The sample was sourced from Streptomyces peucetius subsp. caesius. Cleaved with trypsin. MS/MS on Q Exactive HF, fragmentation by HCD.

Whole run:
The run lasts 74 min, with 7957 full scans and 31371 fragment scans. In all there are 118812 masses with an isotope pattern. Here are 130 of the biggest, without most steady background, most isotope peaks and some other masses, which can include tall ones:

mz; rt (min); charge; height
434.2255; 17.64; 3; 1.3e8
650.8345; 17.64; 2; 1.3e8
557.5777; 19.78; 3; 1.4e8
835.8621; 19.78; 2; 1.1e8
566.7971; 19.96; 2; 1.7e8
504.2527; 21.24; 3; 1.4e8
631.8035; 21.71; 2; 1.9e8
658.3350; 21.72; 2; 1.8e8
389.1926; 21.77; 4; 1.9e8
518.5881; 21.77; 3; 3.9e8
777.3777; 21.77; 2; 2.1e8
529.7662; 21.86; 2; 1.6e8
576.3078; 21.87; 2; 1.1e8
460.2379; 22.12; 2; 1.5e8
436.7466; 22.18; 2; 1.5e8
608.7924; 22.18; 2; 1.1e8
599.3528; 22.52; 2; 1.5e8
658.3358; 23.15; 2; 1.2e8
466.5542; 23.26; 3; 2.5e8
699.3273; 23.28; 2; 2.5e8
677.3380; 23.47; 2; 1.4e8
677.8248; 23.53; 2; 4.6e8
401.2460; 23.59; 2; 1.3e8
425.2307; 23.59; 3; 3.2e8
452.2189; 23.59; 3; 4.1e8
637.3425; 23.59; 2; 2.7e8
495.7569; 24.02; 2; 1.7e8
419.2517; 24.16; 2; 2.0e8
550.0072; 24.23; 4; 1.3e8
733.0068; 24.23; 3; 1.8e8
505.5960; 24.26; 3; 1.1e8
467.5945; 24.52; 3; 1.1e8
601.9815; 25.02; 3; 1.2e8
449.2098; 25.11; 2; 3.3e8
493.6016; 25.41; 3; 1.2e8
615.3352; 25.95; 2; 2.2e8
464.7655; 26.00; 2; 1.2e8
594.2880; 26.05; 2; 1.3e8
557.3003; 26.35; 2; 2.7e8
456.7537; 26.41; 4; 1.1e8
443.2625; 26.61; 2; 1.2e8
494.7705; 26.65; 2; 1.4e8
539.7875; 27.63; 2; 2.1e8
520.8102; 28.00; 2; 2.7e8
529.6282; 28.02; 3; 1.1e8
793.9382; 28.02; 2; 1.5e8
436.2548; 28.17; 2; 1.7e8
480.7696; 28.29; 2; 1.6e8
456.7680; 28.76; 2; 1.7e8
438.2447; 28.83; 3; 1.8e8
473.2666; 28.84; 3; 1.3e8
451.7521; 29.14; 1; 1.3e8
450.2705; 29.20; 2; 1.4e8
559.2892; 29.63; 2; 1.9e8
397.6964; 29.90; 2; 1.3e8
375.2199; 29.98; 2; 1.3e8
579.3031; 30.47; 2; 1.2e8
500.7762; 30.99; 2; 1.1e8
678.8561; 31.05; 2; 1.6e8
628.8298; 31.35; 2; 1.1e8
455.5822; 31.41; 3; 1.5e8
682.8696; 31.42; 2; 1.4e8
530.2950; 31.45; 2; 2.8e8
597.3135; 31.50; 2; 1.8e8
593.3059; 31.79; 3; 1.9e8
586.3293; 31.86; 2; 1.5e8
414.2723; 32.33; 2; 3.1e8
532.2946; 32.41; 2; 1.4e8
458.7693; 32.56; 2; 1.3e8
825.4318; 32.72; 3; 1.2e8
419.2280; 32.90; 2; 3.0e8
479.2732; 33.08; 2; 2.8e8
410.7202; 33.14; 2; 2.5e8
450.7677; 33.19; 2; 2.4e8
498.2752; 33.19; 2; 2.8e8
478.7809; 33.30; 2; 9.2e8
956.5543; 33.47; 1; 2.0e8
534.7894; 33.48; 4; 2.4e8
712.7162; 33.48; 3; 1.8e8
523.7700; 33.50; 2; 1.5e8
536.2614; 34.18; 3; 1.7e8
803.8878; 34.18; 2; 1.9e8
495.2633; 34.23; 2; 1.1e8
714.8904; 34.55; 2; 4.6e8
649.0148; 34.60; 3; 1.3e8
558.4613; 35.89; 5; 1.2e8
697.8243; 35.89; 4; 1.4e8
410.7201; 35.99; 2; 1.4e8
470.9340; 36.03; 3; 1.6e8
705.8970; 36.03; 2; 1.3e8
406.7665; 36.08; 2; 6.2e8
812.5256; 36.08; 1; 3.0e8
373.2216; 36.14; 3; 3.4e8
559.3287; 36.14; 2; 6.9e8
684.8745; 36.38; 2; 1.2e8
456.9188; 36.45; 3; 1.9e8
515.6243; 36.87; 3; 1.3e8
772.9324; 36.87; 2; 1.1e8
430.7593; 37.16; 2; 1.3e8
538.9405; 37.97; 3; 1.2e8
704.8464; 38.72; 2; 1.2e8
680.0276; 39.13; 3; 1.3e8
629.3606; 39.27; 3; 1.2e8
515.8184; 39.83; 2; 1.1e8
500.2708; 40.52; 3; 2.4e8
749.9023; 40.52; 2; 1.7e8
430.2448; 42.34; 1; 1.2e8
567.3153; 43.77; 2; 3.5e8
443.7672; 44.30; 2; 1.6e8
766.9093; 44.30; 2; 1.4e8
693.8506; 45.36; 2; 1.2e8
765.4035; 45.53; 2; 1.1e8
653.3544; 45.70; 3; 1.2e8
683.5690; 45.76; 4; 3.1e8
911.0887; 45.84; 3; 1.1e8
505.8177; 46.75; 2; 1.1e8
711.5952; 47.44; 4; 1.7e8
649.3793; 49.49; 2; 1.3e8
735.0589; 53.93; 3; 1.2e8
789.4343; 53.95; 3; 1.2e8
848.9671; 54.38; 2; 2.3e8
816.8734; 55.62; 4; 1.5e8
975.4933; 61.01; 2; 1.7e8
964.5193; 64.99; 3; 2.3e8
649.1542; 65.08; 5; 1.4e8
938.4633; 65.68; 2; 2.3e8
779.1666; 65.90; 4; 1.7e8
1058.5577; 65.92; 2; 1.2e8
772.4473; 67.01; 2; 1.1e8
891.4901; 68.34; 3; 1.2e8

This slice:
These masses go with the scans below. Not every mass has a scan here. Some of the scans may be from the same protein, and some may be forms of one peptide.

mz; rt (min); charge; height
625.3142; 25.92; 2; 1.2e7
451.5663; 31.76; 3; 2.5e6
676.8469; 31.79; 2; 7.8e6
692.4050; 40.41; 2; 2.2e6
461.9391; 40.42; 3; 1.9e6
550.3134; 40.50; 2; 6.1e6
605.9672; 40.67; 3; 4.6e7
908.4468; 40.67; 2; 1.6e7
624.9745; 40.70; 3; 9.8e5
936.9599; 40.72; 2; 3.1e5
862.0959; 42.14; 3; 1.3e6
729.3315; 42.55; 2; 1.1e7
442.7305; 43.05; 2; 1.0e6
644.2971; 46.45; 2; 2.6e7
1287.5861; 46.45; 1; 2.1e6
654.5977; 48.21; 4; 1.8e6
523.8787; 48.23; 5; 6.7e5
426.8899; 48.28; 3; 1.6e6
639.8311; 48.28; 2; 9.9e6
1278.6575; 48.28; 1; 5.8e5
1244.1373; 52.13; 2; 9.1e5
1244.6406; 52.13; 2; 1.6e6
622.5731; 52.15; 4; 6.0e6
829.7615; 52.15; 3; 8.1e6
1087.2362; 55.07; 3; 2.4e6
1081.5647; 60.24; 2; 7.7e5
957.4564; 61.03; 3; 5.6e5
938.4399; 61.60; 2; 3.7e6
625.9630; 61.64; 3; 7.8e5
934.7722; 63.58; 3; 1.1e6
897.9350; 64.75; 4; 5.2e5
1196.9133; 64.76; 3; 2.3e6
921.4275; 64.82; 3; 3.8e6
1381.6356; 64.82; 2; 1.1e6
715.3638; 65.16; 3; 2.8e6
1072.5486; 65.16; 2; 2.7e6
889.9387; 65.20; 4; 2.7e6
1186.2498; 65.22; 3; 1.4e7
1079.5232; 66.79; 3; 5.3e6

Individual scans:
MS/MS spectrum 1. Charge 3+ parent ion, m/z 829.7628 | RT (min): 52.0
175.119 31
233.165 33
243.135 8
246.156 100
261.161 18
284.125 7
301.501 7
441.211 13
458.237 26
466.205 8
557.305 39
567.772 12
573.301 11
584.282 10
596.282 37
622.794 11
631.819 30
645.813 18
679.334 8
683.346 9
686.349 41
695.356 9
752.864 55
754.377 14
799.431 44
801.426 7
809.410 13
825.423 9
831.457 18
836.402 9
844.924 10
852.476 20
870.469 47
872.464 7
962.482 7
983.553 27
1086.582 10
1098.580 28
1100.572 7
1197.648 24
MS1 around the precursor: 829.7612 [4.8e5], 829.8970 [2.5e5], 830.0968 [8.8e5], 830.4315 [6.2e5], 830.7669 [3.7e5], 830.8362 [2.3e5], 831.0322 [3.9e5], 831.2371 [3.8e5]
Peak identities: 175.119 (y1) | 246.156 (y2) | 458.237 (y4) | 557.305 (y5) | 686.349 (y6) | 799.431 (y7) | 870.469 (y8) | 983.553 (y9) | 1098.580 (y10) | 1197.648 (y11) | 261.161 (b2) | 584.282 (b5) | 683.346 (b6) | 825.423 (b8) | 962.482 (b9) | 567.772 (b11++) | 596.282 (b12++) | 645.813 (b13++) | 695.356 (b14++) | 752.864 (b15++) | 809.410 (b16++) | 844.924 (b17++) | 441.211 (y4-NH3) | 233.165 (a2) | 243.135 (IE internal) | 284.125 (PDA internal)
Potential peptides:
1) FLADHVAAHGDGVVDLAIEVPDAR [99%]

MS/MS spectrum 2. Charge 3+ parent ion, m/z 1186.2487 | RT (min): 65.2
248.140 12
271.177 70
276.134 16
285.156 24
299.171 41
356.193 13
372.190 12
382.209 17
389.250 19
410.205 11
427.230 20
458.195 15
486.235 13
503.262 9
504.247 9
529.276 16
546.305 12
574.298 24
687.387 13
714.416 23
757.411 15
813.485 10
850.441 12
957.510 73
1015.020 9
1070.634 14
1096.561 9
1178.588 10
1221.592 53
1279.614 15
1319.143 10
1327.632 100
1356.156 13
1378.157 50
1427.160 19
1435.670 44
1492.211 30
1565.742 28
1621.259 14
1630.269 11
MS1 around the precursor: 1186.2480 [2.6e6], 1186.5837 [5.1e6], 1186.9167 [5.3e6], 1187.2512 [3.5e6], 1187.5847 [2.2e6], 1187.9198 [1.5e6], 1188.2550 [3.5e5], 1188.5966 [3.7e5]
Peak identities: 389.250 (y3) | 714.416 (y6) | 813.485 (y7) | 1070.634 (y9) | 757.411 (y13++) | 850.441 (y15++) | 957.510 (y17++) | 1015.020 (y18++) | 1096.561 (y19++) | 1221.592 (y21++) | 1327.632 (y23++) | 1378.157 (y24++) | 1435.670 (y25++) | 1492.211 (y26++) | 1565.742 (y27++) | 299.171 (b4) | 427.230 (b5) | 574.298 (b6) | 687.387 (b7) | 271.177 (y2-NH3) | 1319.143 (y23-NH3++) | 1427.160 (y25-NH3++) | 1621.259 (y28-NH3++) | 410.205 (b5-NH3) | 546.305 (a6) | 248.140 (QF-CO internal) | 276.134 (QF internal) | 285.156 (GVQ internal) | 356.193 (AGVQ internal) | 486.235 (LGEW internal) | 504.247 (QFLD internal)
Potential peptides:
1) AAGVQFLDTPDSYYDTLGEWAGETRVPVETLR [99%]

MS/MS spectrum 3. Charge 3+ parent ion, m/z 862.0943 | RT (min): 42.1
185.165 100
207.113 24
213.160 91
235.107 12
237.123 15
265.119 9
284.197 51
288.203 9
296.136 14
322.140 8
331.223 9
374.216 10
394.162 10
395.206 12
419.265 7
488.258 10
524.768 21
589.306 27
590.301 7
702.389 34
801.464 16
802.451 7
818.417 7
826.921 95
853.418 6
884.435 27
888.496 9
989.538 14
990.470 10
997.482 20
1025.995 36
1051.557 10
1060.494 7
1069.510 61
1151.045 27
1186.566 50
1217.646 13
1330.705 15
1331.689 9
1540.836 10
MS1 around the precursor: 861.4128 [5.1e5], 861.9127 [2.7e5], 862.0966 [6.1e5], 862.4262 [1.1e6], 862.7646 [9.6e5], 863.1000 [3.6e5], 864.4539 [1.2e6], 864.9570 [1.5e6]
Peak identities: 374.216 (y4) | 488.258 (y5) | 589.306 (y6) | 702.389 (y7) | 801.464 (y8) | 1051.557 (y10) | 826.921 (y16++) | 884.435 (y17++) | 997.482 (y19++) | 1025.995 (y20++) | 1069.510 (y21++) | 1151.045 (y22++) | 1186.566 (y23++) | 213.160 (b2) | 284.197 (b3) | 185.165 (a2) | 207.113 (AY-CO internal) | 235.107 (AY internal) | 322.140 (AYS internal)
Potential peptides:
1) LVAYSGPEN[Deamidated]GSRETASYVLTNGAAR [98%]

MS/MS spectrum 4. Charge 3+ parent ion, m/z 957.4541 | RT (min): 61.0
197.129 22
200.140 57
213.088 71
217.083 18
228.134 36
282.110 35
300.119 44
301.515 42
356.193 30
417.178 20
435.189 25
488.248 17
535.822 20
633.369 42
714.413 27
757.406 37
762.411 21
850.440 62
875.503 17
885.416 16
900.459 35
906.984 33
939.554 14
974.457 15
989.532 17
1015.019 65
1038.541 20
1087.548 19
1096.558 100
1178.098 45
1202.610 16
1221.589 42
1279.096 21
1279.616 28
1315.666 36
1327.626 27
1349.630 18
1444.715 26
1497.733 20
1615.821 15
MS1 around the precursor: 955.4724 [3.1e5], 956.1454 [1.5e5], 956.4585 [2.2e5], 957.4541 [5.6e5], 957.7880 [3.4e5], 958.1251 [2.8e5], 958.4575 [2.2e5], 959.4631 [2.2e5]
Compared with scan 2, this peptide measures about 686.38 Da lighter. The peaks in common include that scan's y6, y13++, y15++, y18++, y19++, y21++ and y23++.
Peak identities: 714.413 (y6) | 535.822 (y9++) | 757.406 (y13++) | 850.440 (y15++) | 906.984 (y16++) | 1015.019 (y18++) | 1096.558 (y19++) | 1178.098 (y20++) | 1221.589 (y21++) | 1279.096 (y22++) | 1327.626 (y23++) | 217.083 (b2) | 1087.548 (y19-H2O++) | 197.129 (VP internal) | 213.088 (PD internal) | 282.110 (PDS-H2O internal) | 300.119 (PDS internal)
Potential peptides:
1) DTPDSYYDTLGEWAGETRVPVETLR [90%]

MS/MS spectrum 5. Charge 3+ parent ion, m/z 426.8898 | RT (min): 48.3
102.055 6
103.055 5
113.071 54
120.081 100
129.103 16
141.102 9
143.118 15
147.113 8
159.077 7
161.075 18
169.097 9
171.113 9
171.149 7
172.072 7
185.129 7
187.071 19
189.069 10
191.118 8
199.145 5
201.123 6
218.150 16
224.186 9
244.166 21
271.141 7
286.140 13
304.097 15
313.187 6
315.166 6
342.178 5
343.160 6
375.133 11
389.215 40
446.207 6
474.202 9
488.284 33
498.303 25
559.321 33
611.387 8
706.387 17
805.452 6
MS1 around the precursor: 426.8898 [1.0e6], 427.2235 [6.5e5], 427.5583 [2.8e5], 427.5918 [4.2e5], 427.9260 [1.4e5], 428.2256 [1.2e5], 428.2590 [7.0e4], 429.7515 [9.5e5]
Peak identities: 147.113 (y1) | 218.150 (y2) | 389.215 (y4) | 488.284 (y5) | 559.321 (y6) | 706.387 (y7) | 805.452 (y8) | 189.069 (b2) | 304.097 (b3) | 375.133 (b4) | 474.202 (b5) | 129.103 (y1-H2O) | 201.123 (y2-NH3) | 315.166 (y3-NH3) | 161.075 (a2) | 446.207 (a5) | 143.118 (AV-CO internal) | 159.077 (DA-CO internal) | 171.113 (AV internal) | 171.149 (VV-CO internal) | 172.072 (GN internal) | 187.071 (DA internal) | 199.145 (VV internal) | 271.141 (VGN internal) | 286.140 (DAV internal) | 342.178 (AVGN internal) | 120.081 (immonium F)
Potential peptides:
1) GMDAVVFAVGNAK [99%]

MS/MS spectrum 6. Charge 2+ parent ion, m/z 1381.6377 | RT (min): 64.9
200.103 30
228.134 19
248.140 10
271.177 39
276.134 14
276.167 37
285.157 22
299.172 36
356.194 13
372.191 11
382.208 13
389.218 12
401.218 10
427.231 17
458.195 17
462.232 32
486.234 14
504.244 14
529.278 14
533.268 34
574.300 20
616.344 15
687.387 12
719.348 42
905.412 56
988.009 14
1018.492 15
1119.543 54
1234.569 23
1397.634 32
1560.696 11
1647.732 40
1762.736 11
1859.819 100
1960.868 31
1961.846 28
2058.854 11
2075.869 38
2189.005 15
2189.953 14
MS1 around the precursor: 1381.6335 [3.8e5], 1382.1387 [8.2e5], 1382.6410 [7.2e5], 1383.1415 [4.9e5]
Against scan 2, the neutral mass is about 794.46 Da lighter. Shared peaks include that scan's b4, b5, b6 and b7. Moved by the same mass: scan 2's y9 to 276.167 (y2 here).
Peak identities: 276.167 (y2) | 462.232 (y4) | 533.268 (y5) | 719.348 (y6) | 905.412 (y8) | 1018.492 (y9) | 1119.543 (y10) | 1234.569 (y11) | 1397.634 (y12) | 1560.696 (y13) | 1647.732 (y14) | 1859.819 (y16) | 1960.868 (y17) | 2075.869 (y18) | 200.103 (b3) | 299.172 (b4) | 427.231 (b5) | 574.300 (b6) | 687.387 (b7) | 2058.854 (y18-NH3) | 271.177 (a4) | 228.134 (VQ internal) | 248.140 (QF-CO internal) | 276.134 (QF internal) | 285.157 (GVQ internal) | 356.194 (AGVQ internal) | 389.218 (QFL internal) | 486.234 (LGEW internal) | 504.244 (QFLD internal)
Potential peptides:
1) AAGVQFLDTPDSYYDTLGEWAGETR [99%]

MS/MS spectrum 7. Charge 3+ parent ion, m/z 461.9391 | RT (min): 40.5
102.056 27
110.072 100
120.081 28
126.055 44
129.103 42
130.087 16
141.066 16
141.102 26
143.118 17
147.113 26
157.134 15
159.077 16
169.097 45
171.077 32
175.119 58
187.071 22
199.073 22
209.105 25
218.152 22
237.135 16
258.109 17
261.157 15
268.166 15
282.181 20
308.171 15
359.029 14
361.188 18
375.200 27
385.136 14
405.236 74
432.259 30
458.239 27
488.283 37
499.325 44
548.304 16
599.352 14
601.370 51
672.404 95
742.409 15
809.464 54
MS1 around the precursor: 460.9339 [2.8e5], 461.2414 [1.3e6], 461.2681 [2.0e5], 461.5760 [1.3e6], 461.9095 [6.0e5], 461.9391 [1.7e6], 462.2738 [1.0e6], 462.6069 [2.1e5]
Peak identities: 147.113 (y1) | 218.152 (y2) | 499.325 (y5) | 742.409 (y7) | 432.259 (b3) | 130.087 (y1-NH3) | 268.166 (b2-NH3) | 129.103 (a1) | 102.056 (immonium E) | 120.081 (immonium F)
Potential peptides:
1) [Carbamidomethyl]-VKFPINEPAIAK [20%]
2) [Carbamidomethyl]-VKFPINEPALAK [10%]
3) VK[Carbamidomethyl]FPINEPAIAK [10%]
4) none of these [60%]

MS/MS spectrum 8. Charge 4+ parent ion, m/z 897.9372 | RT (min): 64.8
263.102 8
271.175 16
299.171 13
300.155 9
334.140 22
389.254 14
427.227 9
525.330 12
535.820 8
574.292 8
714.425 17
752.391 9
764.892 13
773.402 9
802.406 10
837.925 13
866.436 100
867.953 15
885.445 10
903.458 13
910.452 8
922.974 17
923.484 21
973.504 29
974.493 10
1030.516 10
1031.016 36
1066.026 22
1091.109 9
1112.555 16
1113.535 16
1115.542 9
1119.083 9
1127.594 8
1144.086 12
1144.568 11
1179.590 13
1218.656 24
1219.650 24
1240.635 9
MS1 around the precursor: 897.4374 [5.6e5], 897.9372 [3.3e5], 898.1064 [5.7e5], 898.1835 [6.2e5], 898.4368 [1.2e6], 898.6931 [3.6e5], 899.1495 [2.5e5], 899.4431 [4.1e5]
Compared with scan 2, this peptide measures about 32.00 Da heavier. Recurring here: scan 2's b4, b5, b6, y3 and y6. Shifted by that mass, divided by the ion's charge: scan 2's y13++ to 773.402, y15++ to 866.436, y17++ to 973.504, y18++ to 1031.016, y19++ to 1112.555.
Peak identities: 389.254 (y3) | 714.425 (y6) | 535.820 (y9++) | 773.402 (y13++) | 837.925 (y14++) | 866.436 (y15++) | 922.974 (y16++) | 973.504 (y17++) | 1031.016 (y18++) | 1112.555 (y19++) | 299.171 (b4) | 427.227 (b5) | 574.292 (b6) | 802.406 (b8) | 903.458 (b9) | 1115.542 (b11) | 271.175 (y2-NH3) | 764.892 (y13-NH3++) | 885.445 (b9-H2O) | 300.155 (LGE internal)
Potential peptides:
1) AAGVQFLDTPDSYYDTLGEW[Dioxidation]AGETRVPVETLR [85%]
2) none of these [15%]

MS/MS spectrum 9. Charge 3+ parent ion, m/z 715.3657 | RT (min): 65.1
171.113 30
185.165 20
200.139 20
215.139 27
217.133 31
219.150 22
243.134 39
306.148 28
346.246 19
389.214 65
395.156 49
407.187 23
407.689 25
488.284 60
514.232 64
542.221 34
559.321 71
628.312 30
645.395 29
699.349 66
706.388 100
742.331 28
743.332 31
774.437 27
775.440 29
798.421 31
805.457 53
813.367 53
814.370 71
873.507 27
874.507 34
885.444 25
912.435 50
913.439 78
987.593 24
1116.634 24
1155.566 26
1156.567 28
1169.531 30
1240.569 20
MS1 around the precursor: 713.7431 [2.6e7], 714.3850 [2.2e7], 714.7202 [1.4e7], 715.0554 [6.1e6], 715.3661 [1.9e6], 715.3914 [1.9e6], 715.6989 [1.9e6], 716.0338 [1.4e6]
Against scan 5, this peptide measures about 865.43 Da heavier. The peaks in common include that scan's y4, y5, y6, y7 and y8. Moved by the same mass: that scan's b3 to 1169.531 (b11 here), b4 to 1240.569 (b12 here).
Peak identities: 389.214 (y4) | 488.284 (y5) | 559.321 (y6) | 706.388 (y7) | 805.457 (y8) | 395.156 (b4) | 542.221 (b5) | 1169.531 (b11) | 1240.569 (b12) | 200.139 (y2-H2O) | 514.232 (a5) | 628.312 (PVKGMD internal)
Potential peptides:
1) [Gln->pyro-Glu]-QADPFPVKGMDAVVFAVGNAK [90%]
Probable co-eluting peptide: RGDNAPMAVIELVEGEIAKK (3+), giving 346.246 (y3) | 645.395 (y6) | 742.331 (b7) | 774.437 (y7) | 813.367 (b8) | 873.507 (y8) | 912.435 (b9)

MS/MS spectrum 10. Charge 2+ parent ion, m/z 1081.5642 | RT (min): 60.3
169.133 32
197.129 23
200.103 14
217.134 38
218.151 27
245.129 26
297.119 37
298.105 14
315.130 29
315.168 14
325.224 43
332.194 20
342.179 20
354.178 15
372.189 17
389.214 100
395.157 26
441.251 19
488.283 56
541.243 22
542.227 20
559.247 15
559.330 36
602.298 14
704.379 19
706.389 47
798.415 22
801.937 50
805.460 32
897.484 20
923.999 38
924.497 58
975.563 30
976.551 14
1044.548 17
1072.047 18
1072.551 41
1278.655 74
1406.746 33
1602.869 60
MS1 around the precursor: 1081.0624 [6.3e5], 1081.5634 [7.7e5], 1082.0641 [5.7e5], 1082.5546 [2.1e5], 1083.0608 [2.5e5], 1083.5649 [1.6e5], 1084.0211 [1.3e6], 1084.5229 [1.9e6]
Peak identities: 218.151 (y2) | 332.194 (y3) | 389.214 (y4) | 488.283 (y5) | 706.389 (y7) | 805.460 (y8) | 975.563 (y10) | 1278.655 (y13) | 1406.746 (y14) | 1602.869 (y16) | 801.937 (y16++) | 923.999 (y18++) | 200.103 (b2) | 315.130 (b3) | 559.247 (b5) | 315.168 (y3-NH3) | 372.189 (y4-NH3) | 297.119 (b3-H2O) | 298.105 (b3-NH3) | 395.157 (b4-NH3) | 541.243 (b5-H2O) | 542.227 (b5-NH3) | 1072.047 (precursor-H2O++) | 1072.551 (precursor-NH3++) | 169.133 (PV-CO internal) | 197.129 (PV internal) | 217.134 (PF-CO internal) | 245.129 (PF internal) | 325.224 (PVK internal) | 342.179 (PFP internal) | 441.251 (PFPV internal) | 924.497 (y18++ isotope)
Potential peptides:
1) QADPFPVKGMDAVVFAVGNAK isolated at M+1 [99%]

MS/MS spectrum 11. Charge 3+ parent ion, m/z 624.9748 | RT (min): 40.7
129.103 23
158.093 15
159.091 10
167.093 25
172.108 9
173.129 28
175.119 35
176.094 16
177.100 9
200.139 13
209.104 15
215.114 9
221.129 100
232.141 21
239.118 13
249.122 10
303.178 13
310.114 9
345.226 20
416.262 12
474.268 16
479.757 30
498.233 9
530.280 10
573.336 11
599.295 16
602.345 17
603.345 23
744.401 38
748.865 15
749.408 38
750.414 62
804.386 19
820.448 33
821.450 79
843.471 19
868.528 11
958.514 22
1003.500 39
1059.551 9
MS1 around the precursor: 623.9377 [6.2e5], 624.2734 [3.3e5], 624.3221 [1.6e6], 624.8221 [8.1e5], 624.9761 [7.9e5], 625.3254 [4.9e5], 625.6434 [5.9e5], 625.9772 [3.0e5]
Peak identities: 175.119 (y1) | 232.141 (y2) | 345.226 (y3) | 474.268 (y4) | 573.336 (y5) | 744.401 (y7) | 843.471 (y8) | 1003.500 (y9) | 599.295 (y10++) | 748.865 (y13++) | 249.122 (b2) | 158.093 (y1-NH3) | 215.114 (y2-NH3) | 804.386 (y14-NH3++) | 221.129 (a2) | 310.114 (DH[Carbamidomethyl] internal)
Potential peptides:
1) TFQAIDH[Carbamidomethyl]C[Carbamidomethyl]VGNVELGR [90%]

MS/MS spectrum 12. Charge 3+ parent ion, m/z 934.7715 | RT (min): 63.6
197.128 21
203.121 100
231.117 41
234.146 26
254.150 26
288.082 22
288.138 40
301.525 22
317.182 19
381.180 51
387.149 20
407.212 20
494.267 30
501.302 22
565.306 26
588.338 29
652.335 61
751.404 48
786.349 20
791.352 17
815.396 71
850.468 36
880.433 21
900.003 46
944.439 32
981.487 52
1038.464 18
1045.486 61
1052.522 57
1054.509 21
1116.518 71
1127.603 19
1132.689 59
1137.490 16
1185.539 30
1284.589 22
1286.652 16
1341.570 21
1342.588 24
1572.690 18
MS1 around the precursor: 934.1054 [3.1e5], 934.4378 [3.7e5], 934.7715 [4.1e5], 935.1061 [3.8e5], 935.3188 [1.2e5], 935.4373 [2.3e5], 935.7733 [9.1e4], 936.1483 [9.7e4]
Peak identities: 234.146 (y2) | 381.180 (y3) | 494.267 (y4) | 565.306 (y5) | 652.335 (y6) | 815.396 (y7) | 944.439 (y8) | 1045.486 (y9) | 1116.518 (y10) | 231.117 (b2) | 288.138 (b3) | 1038.464 (b9) | 1185.539 (b10) | 1284.589 (b11) | 786.349 (b14++) | 317.182 (y3-CH4SO) | 501.302 (y5-CH4SO) | 588.338 (y6-CH4SO) | 981.487 (y9-CH4SO) | 1052.522 (y10-CH4SO) | 1342.588 (y24-NH3++) | 203.121 (a2) | 288.082 (GDD internal) | 387.149 (VGDD internal)
Potential peptides:
1) VMGFTNMKEFVGDDIATEYSALM[Oxidation]SK isolated at M+2 [99%]

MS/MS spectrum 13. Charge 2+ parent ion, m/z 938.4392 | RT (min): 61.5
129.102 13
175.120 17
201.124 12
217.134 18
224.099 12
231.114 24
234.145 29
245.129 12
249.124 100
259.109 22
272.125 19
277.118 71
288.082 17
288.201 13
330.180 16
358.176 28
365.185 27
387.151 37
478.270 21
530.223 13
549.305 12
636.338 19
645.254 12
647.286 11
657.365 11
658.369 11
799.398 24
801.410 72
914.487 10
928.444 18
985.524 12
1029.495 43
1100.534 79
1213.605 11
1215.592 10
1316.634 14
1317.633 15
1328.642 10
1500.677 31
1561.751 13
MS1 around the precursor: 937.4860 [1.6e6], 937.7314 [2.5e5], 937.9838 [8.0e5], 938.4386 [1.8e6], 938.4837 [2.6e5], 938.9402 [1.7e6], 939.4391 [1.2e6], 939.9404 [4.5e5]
Peak identities: 234.145 (y2) | 365.185 (y3) | 478.270 (y4) | 549.305 (y5) | 636.338 (y6) | 799.398 (y7) | 928.444 (y8) | 1029.495 (y9) | 1100.534 (y10) | 1213.605 (y11) | 1328.642 (y12) | 1500.677 (y14) | 277.118 (b2) | 129.102 (y1-H2O) | 259.109 (b2-H2O) | 358.176 (b3-H2O) | 530.223 (b5-H2O) | 645.254 (b6-H2O) | 249.124 (a2) | 272.125 (VGD internal) | 288.082 (GDD internal) | 387.151 (VGDD internal)
Potential peptides:
1) EFVGDDIATEYSALMSK [99%]
Probable co-eluting peptide: LSLPFTDDAIPSEAELR (2+), giving 175.120 (y1) | 201.124 (b2) | 288.201 (y2) | 801.410 (y7) | 985.524 (y9) | 1215.592 (y11) | 1316.634 (y12)

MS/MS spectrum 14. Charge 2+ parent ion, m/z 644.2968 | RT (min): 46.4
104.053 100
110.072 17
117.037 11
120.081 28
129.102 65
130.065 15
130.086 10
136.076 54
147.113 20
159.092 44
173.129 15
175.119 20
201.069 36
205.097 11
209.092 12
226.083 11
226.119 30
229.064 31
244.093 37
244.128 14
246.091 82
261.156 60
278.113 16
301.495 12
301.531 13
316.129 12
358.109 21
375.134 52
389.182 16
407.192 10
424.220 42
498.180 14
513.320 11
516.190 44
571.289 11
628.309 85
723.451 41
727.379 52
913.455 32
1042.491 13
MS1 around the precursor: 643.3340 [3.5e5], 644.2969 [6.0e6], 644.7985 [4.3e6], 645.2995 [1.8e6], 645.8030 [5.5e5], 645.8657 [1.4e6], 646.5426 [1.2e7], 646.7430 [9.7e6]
Peak identities: 147.113 (y1) | 261.156 (y2) | 424.220 (y3) | 571.289 (y4) | 628.309 (y5) | 727.379 (y6) | 913.455 (y7) | 1042.491 (y8) | 246.091 (b2) | 375.134 (b3) | 129.102 (y1-H2O) | 130.086 (y1-NH3) | 244.128 (y2-NH3) | 407.192 (y3-NH3) | 229.064 (b2-NH3) | 358.109 (b3-NH3) | 205.097 (GF internal) | 226.083 (NE-H2O internal) | 244.093 (NE internal) | 278.113 (YN internal) | 316.129 (EW internal) | 104.053 (immonium M) | 120.081 (immonium F) | 136.076 (immonium Y) | 159.092 (immonium W)
Potential peptides:
1) MNEWVGFYNK [99%]

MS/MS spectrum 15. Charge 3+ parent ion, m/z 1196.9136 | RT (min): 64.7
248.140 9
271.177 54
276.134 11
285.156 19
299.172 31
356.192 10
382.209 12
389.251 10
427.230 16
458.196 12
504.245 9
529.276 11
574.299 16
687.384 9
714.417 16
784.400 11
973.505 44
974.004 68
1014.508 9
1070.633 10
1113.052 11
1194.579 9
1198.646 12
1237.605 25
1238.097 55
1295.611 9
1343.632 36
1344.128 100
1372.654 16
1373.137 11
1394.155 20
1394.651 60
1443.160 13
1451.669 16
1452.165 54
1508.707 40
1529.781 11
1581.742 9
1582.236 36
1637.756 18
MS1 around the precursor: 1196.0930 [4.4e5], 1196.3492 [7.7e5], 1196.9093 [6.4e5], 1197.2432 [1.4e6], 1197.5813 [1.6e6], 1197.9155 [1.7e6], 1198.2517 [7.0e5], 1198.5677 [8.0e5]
Peak identities: 389.251 (y3) | 714.417 (y6) | 1070.633 (y9) | 973.505 (y17++) | 1237.605 (y21++) | 1343.632 (y23++) | 1394.155 (y24++) | 1451.669 (y25++) | 1581.742 (y27++) | 299.172 (b4) | 427.230 (b5) | 574.299 (b6) | 687.384 (b7) | 271.177 (y2-NH3) | 1443.160 (y25-NH3++) | 784.400 (b8-H2O) | 285.156 (GVQ internal) | 356.192 (AGVQ internal) | 504.245 (QFLD internal) | 974.004 (y17++ isotope) | 1238.097 (y21++ isotope) | 1344.128 (y23++ isotope) | 1394.651 (y24++ isotope)
Potential peptides:
1) AAGVQFLDTPDSYYDTLGEW[Dioxidation]AGETRVPVETLR [35%]
2) none of these [65%]

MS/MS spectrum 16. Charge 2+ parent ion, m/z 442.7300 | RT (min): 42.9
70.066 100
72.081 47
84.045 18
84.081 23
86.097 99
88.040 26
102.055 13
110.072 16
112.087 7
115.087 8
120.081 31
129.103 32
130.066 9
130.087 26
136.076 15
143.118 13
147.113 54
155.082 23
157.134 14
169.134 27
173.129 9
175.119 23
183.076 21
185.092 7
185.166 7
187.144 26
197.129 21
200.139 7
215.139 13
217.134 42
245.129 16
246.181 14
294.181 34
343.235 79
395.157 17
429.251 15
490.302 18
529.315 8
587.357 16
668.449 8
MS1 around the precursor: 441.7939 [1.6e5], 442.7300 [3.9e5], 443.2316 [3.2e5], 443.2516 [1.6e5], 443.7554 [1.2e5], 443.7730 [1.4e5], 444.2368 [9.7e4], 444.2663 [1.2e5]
Peak identities: 147.113 (y1) | 246.181 (y2) | 343.235 (y3) | 490.302 (y4) | 587.357 (y5) | 294.181 (y5++) | 183.076 (b2) | 395.157 (b4) | 129.103 (y1-H2O) | 130.087 (y1-NH3) | 84.045 (a1) | 155.082 (a2) | 169.134 (PV-CO internal) | 197.129 (PV internal) | 217.134 (PF-CO internal) | 245.129 (PF internal) | 70.066 (immonium P) | 72.081 (immonium V) | 84.081 (immonium K-NH3) | 88.040 (immonium D) | 120.081 (immonium F)
Potential peptides:
1) [Gln->pyro-Glu]-QADPFPVK [99%]

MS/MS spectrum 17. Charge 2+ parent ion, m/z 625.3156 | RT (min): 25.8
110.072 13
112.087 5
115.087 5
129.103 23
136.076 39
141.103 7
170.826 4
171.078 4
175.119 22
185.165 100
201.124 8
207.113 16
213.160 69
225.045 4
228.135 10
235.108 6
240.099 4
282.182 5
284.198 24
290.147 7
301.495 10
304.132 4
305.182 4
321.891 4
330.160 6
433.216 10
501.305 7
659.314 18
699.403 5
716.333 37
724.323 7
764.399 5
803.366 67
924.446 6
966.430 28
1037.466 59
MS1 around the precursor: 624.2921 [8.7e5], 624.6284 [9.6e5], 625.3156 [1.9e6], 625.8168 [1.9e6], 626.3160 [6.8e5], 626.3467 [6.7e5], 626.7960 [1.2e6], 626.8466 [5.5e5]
Against scan 3, this peptide measures about 1334.64 Da lighter. Shared peaks include that scan's b2 and b3. Shifted by that mass, divided by the ion's charge: scan 3's y19++ to 330.160 (y6++ here).
Peak identities: 175.119 (y1) | 433.216 (y4) | 659.314 (y6) | 330.160 (y6++) | 716.333 (y7) | 803.366 (y8) | 966.430 (y9) | 1037.466 (y10) | 213.160 (b2) | 284.198 (b3) | 185.165 (a2) | 207.113 (AY-CO internal) | 235.108 (AY internal) | 112.087 (immonium R-NH3) | 136.076 (immonium Y)
Potential peptides:
1) LVAYSGPENGSR [99%]

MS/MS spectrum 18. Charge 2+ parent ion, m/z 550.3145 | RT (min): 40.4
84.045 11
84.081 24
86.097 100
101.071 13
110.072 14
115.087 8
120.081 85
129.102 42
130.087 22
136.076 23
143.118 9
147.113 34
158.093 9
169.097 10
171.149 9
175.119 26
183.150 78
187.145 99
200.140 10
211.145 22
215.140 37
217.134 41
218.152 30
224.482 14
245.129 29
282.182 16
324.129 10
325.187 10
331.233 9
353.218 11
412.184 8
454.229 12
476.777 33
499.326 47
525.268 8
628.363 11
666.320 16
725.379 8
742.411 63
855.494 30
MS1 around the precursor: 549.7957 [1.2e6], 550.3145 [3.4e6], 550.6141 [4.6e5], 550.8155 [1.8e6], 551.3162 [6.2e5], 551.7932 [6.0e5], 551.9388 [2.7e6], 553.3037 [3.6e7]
Peak identities: 147.113 (y1) | 218.152 (y2) | 331.233 (y3) | 499.326 (y5) | 628.363 (y6) | 742.411 (y7) | 855.494 (y8) | 476.777 (y9++) | 245.129 (b2) | 129.102 (y1-H2O) | 130.087 (y1-NH3) | 200.140 (y2-H2O) | 725.379 (y7-NH3) | 217.134 (a2) | 169.097 (PA internal) | 183.150 (PI-CO internal) | 211.145 (PI internal) | 282.182 (PAI internal) | 325.187 (PIN internal) | 353.218 (PAIA internal) | 412.184 (NEPA internal) | 454.229 (PINE internal) | 84.045 (immonium E-H2O) | 84.081 (immonium K-NH3) | 86.097 (immonium L/I) | 120.081 (immonium F)
Potential peptides:
1) FPINEPAIAK [50%]
2) FPINEPALAK [50%]
Leucine and isoleucine cannot be told apart here.

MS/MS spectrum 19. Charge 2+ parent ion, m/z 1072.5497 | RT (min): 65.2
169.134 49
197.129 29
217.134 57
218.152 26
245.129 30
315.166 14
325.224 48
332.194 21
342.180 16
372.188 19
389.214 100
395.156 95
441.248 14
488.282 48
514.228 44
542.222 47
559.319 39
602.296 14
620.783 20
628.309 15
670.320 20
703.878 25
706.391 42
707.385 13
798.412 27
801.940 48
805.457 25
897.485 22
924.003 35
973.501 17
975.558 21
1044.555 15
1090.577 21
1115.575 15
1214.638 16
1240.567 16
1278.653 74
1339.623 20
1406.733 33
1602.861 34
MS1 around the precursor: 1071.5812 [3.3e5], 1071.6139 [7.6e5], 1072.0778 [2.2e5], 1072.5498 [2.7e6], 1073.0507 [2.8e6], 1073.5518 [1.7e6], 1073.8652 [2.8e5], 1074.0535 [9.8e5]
Same neutral mass as scan 9, at another charge and at about the same time. Recurring here: that scan's b4, b5, b12, y4, y5, y6, y7 and y8.
Peak identities: 218.152 (y2) | 332.194 (y3) | 389.214 (y4) | 488.282 (y5) | 559.319 (y6) | 706.391 (y7) | 805.457 (y8) | 975.558 (y10) | 1090.577 (y11) | 1278.653 (y13) | 1406.733 (y14) | 703.878 (y14++) | 1602.861 (y16) | 801.940 (y16++) | 924.003 (y18++) | 395.156 (b4) | 542.222 (b5) | 1240.567 (b12) | 620.783 (b12++) | 1339.623 (b13) | 670.320 (b13++) | 315.166 (y3-NH3) | 372.188 (y4-NH3) | 514.228 (a5) | 169.134 (PV-CO internal) | 197.129 (PV internal) | 217.134 (PF-CO internal) | 245.129 (PF internal) | 325.224 (PVK internal) | 342.180 (PFP internal) | 441.248 (PFPV internal) | 628.309 (PVKGMD internal)
Potential peptides:
1) [Gln->pyro-Glu]-QADPFPVKGMDAVVFAVGNAK [99%]

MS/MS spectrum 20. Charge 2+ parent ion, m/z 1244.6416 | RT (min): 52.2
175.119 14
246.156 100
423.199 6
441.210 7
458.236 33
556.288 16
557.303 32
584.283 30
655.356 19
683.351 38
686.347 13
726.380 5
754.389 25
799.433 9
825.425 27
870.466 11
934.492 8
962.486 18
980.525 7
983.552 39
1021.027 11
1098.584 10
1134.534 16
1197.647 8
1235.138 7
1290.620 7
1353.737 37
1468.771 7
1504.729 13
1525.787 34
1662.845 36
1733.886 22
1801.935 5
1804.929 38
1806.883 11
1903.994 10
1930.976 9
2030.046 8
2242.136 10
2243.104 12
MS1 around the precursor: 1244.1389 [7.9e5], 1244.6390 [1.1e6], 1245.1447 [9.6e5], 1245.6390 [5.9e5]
Peak identities: 175.119 (y1) | 246.156 (y2) | 458.236 (y4) | 557.303 (y5) | 686.347 (y6) | 799.433 (y7) | 870.466 (y8) | 983.552 (y9) | 1098.584 (y10) | 1197.647 (y11) | 1353.737 (y13) | 1468.771 (y14) | 1525.787 (y15) | 1662.845 (y16) | 1733.886 (y17) | 1804.929 (y18) | 1903.994 (y19) | 1021.027 (y20++) | 584.283 (b5) | 683.351 (b6) | 754.389 (b7) | 825.425 (b8) | 962.486 (b9) | 1134.534 (b11) | 1290.620 (b13) | 1504.729 (b15) | 1801.935 (b18) | 1930.976 (b19) | 2030.046 (b20) | 2242.136 (b22) | 441.210 (y4-NH3) | 726.380 (y14-NH3++) | 556.288 (a5) | 655.356 (a6) | 934.492 (a9) | 1235.138 (precursor-H2O++) | 423.199 (ADHV internal)
Potential peptides:
1) FLADHVAAHGDGVVDLAIEVPDAR isolated at M+1 [99%]

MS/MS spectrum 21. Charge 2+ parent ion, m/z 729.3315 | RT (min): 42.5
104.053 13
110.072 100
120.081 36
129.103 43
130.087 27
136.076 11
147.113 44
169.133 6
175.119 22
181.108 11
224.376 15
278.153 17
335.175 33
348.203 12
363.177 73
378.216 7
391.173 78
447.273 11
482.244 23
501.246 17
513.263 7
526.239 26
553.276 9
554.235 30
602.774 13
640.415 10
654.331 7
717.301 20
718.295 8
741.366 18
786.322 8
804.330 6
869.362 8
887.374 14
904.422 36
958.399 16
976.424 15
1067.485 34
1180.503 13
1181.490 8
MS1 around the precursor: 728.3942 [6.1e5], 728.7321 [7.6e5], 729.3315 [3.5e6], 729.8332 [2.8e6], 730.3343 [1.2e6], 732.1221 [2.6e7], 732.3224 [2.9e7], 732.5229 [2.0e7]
Peak identities: 147.113 (y1) | 278.153 (y2) | 335.175 (y3) | 482.244 (y4) | 553.276 (y5) | 654.331 (y6) | 741.366 (y7) | 904.422 (y8) | 1067.485 (y9) | 602.774 (y10++) | 391.173 (b4) | 554.235 (b5) | 717.301 (b6) | 804.330 (b7) | 976.424 (b9) | 1180.503 (b11) | 129.103 (y1-H2O) | 130.087 (y1-NH3) | 786.322 (b7-H2O) | 887.374 (b8-H2O) | 958.399 (b9-H2O) | 363.177 (a4) | 526.239 (a5) | 104.053 (immonium M) | 110.072 (immonium H) | 120.081 (immonium F) | 136.076 (immonium Y)
Potential peptides:
1) [Gln->pyro-Glu]-QAAHYYSTAFGMK [99%]

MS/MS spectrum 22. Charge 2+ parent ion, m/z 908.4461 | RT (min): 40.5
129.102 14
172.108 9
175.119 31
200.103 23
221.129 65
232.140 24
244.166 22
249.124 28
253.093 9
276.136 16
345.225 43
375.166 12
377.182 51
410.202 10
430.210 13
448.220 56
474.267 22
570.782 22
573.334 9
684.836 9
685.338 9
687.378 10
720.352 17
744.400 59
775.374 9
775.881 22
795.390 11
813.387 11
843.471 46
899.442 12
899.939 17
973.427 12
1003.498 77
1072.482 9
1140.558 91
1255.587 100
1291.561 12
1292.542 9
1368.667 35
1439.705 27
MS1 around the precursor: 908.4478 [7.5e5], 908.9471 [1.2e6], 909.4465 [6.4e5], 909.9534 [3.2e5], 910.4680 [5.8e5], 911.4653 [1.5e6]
Compared with scan 11, this peptide measures about 57.02 Da lighter. Shared peaks include that scan's y1, y2, y3, y4, y5, y7, y8 and y9. Moved by the same mass, divided by the ion's charge: scan 11's y10++ to 570.782, y13++ to 720.352.
Peak identities: 175.119 (y1) | 232.140 (y2) | 345.225 (y3) | 474.267 (y4) | 573.334 (y5) | 687.378 (y6) | 744.400 (y7) | 843.471 (y8) | 1003.498 (y9) | 1140.558 (y10) | 570.782 (y10++) | 1255.587 (y11) | 1368.667 (y12) | 684.836 (y12++) | 1439.705 (y13) | 720.352 (y13++) | 249.124 (b2) | 377.182 (b3) | 448.220 (b4) | 813.387 (b7) | 973.427 (b8) | 1072.482 (b9) | 775.374 (y14-H2O++) | 775.881 (y14-NH3++) | 430.210 (b4-H2O) | 221.129 (a2) | 899.442 (precursor-H2O++) | 899.939 (precursor-NH3++) | 172.108 (QA-CO internal) | 200.103 (QA internal) | 253.093 (DH internal) | 276.136 (FQ internal) | 685.338 (y12++ isotope)
Potential peptides:
1) TFQAIDHC[Carbamidomethyl]VGNVELGR [99%]

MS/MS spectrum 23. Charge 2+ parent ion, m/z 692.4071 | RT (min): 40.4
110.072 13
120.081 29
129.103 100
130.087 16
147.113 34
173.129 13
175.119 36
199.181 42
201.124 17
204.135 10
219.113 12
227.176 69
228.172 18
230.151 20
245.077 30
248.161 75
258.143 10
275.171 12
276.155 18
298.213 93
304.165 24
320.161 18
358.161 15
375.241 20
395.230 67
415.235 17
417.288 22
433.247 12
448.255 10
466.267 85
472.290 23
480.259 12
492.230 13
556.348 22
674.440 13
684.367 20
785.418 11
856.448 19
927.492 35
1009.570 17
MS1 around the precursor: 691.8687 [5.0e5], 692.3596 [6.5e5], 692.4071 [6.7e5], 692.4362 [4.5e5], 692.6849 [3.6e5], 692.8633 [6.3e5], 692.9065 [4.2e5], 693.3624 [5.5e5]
Peak identities: no ion series assigned
Potential peptides: no reliable match

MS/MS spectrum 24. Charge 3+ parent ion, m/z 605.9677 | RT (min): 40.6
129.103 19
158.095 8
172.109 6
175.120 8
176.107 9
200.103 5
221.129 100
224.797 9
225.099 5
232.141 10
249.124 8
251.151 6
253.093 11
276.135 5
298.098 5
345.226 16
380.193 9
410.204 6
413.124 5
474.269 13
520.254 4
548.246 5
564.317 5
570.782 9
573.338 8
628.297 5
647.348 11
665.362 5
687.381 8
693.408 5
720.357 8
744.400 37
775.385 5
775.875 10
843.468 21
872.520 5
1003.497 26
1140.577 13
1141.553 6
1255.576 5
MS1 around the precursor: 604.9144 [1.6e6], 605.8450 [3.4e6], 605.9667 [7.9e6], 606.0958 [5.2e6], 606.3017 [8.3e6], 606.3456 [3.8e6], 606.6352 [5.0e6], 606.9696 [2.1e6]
The same neutral mass as scan 22, at another charge and at about the same time. Recurring here: scan 22's y5, y6, y7, y8, y9, y10++, y11 and y13++.
Peak identities: 175.120 (y1) | 232.141 (y2) | 345.226 (y3) | 474.269 (y4) | 573.338 (y5) | 687.381 (y6) | 744.400 (y7) | 843.468 (y8) | 1003.497 (y9) | 570.782 (y10++) | 1255.576 (y11) | 628.297 (y11++) | 720.357 (y13++) | 249.124 (b2) | 158.095 (y1-NH3) | 775.385 (y14-H2O++) | 775.875 (y14-NH3++) | 221.129 (a2) | 172.109 (QA-CO internal) | 200.103 (QA internal) | 225.099 (DH-CO internal) | 253.093 (DH internal) | 276.135 (FQ internal) | 298.098 (HC[Carbamidomethyl] internal) | 413.124 (DHC[Carbamidomethyl] internal)
Potential peptides:
1) TFQAIDHC[Carbamidomethyl]VGNVELGR [99%]

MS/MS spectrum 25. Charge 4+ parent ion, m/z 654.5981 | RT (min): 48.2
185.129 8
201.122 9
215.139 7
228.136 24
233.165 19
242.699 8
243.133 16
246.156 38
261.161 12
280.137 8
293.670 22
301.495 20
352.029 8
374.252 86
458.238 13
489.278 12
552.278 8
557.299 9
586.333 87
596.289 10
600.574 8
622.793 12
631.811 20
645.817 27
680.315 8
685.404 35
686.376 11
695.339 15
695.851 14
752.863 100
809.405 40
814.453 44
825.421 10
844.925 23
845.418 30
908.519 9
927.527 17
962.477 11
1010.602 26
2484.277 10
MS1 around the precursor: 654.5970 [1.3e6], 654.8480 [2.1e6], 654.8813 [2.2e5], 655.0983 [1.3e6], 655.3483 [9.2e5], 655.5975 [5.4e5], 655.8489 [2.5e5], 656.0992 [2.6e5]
Compared with scan 1, this peptide measures about 128.10 Da heavier. Shared peaks include scan 1's b2, b8, b9, b13++, b15++, b16++ and b17++. Shifted by that mass: that scan's y2 to 374.252 (y3 here), y4 to 586.333 (y5 here), y5 to 685.404 (y6 here), y7 to 927.527 (y8 here).
Peak identities: 374.252 (y3) | 489.278 (y4) | 586.333 (y5) | 293.670 (y5++) | 685.404 (y6) | 927.527 (y8) | 261.161 (b2) | 825.421 (b8) | 962.477 (b9) | 645.817 (b13++) | 752.863 (b15++) | 809.405 (b16++) | 844.925 (b17++) | 233.165 (a2) | 185.129 (LA internal) | 215.139 (IE-CO internal) | 243.133 (IE internal)
Potential peptides:
1) FLADHVAAHGDGVVDLAIEVPDARK [99%]

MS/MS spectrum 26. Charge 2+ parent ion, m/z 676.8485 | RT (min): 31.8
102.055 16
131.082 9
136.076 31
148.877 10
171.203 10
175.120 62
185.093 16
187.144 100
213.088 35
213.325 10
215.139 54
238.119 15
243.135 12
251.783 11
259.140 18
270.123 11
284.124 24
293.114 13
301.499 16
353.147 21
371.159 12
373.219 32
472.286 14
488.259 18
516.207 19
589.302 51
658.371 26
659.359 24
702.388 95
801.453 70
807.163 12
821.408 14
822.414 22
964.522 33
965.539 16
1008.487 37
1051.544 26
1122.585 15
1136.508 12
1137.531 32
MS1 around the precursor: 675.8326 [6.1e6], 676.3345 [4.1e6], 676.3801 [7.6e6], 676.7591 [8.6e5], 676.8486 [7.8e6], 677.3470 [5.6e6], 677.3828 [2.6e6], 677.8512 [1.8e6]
Compared with scan 3, the neutral mass is about 1231.58 Da lighter. Shared peaks include scan 3's y5, y6, y7, y8 and y10.
Peak identities: 175.120 (y1) | 488.259 (y5) | 589.302 (y6) | 702.388 (y7) | 801.453 (y8) | 964.522 (y9) | 1051.544 (y10) | 1122.585 (y11) | 213.088 (b2-H2O) | 284.124 (b3-H2O) | 371.159 (b4-H2O) | 102.055 (a1) | 187.144 (LT-CO internal) | 215.139 (LT internal) | 136.076 (immonium Y)
Potential peptides:
1) ETASYVLTNGAAR [99%]

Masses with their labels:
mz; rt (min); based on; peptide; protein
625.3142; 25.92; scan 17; LVAYSGPENGSR; hppD
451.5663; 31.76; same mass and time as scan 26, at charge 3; ETASYVLTNGAAR; hppD
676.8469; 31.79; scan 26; ETASYVLTNGAAR; hppD
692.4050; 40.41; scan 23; unknown; -
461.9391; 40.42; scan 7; [Carbamidomethyl]-VKFPINEPAIAK (only a guess); hppD, if the peptide is right
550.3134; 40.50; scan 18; FPINEPAIAK (I or L uncertain); hppD
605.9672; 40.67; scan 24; TFQAIDHC[Carbamidomethyl]VGNVELGR; hppD
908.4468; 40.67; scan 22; TFQAIDHC[Carbamidomethyl]VGNVELGR; hppD
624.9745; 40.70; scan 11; TFQAIDH[Carbamidomethyl]C[Carbamidomethyl]VGNVELGR; hppD
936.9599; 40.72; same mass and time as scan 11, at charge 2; TFQAIDH[Carbamidomethyl]C[Carbamidomethyl]VGNVELGR; hppD
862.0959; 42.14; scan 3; LVAYSGPEN[Deamidated]GSRETASYVLTNGAAR; hppD
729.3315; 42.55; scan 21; [Gln->pyro-Glu]-QAAHYYSTAFGMK; hppD
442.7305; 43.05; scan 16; [Gln->pyro-Glu]-QADPFPVK; hppD
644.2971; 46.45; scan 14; MNEWVGFYNK; hppD
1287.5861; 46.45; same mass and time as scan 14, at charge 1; MNEWVGFYNK; hppD
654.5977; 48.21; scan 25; FLADHVAAHGDGVVDLAIEVPDARK; hppD
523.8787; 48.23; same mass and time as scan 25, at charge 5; FLADHVAAHGDGVVDLAIEVPDARK; hppD
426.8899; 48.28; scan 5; GMDAVVFAVGNAK; hppD
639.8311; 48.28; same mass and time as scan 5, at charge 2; GMDAVVFAVGNAK; hppD
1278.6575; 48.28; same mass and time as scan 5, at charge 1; GMDAVVFAVGNAK; hppD
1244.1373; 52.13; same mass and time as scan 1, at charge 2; FLADHVAAHGDGVVDLAIEVPDAR; hppD
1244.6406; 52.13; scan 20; FLADHVAAHGDGVVDLAIEVPDAR isolated at M+1; hppD
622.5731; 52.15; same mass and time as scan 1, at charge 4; FLADHVAAHGDGVVDLAIEVPDAR; hppD
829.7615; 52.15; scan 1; FLADHVAAHGDGVVDLAIEVPDAR; hppD
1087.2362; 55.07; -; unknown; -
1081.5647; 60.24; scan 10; QADPFPVKGMDAVVFAVGNAK isolated at M+1; hppD
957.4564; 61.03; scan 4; DTPDSYYDTLGEWAGETRVPVETLR; hppD
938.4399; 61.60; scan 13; EFVGDDIATEYSALMSK; hppD
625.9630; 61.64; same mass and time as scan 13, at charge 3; EFVGDDIATEYSALMSK; hppD
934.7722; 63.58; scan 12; VMGFTNMKEFVGDDIATEYSALM[Oxidation]SK isolated at M+2; hppD
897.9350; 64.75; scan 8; AAGVQFLDTPDSYYDTLGEW[Dioxidation]AGETRVPVETLR; hppD
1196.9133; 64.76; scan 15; AAGVQFLDTPDSYYDTLGEW[Dioxidation]AGETRVPVETLR (only a guess); hppD, if the peptide is right
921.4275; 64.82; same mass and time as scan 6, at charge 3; AAGVQFLDTPDSYYDTLGEWAGETR; hppD
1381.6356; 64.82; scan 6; AAGVQFLDTPDSYYDTLGEWAGETR; hppD
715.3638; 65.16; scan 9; [Gln->pyro-Glu]-QADPFPVKGMDAVVFAVGNAK; hppD
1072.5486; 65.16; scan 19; [Gln->pyro-Glu]-QADPFPVKGMDAVVFAVGNAK; hppD
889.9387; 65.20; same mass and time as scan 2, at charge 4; AAGVQFLDTPDSYYDTLGEWAGETRVPVETLR; hppD
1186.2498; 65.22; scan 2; AAGVQFLDTPDSYYDTLGEWAGETRVPVETLR; hppD
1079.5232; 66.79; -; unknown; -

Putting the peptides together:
- Scans 1, 2, 3, 4, 5, 6, 8, 9, 10, 11, 12, 13, 14, 16, 17, 18, 19, 20, 21, 22, 24, 25 and 26: 17 peptides of 4-hydroxyphenylpyruvate dioxygenase (hppD, A0ABY6I8Q6). These scans cover residues 14-72, 88-112, 181-231, 242-251 and 287-318 of its 381 residues. Scans 7 and 15 may belong here too.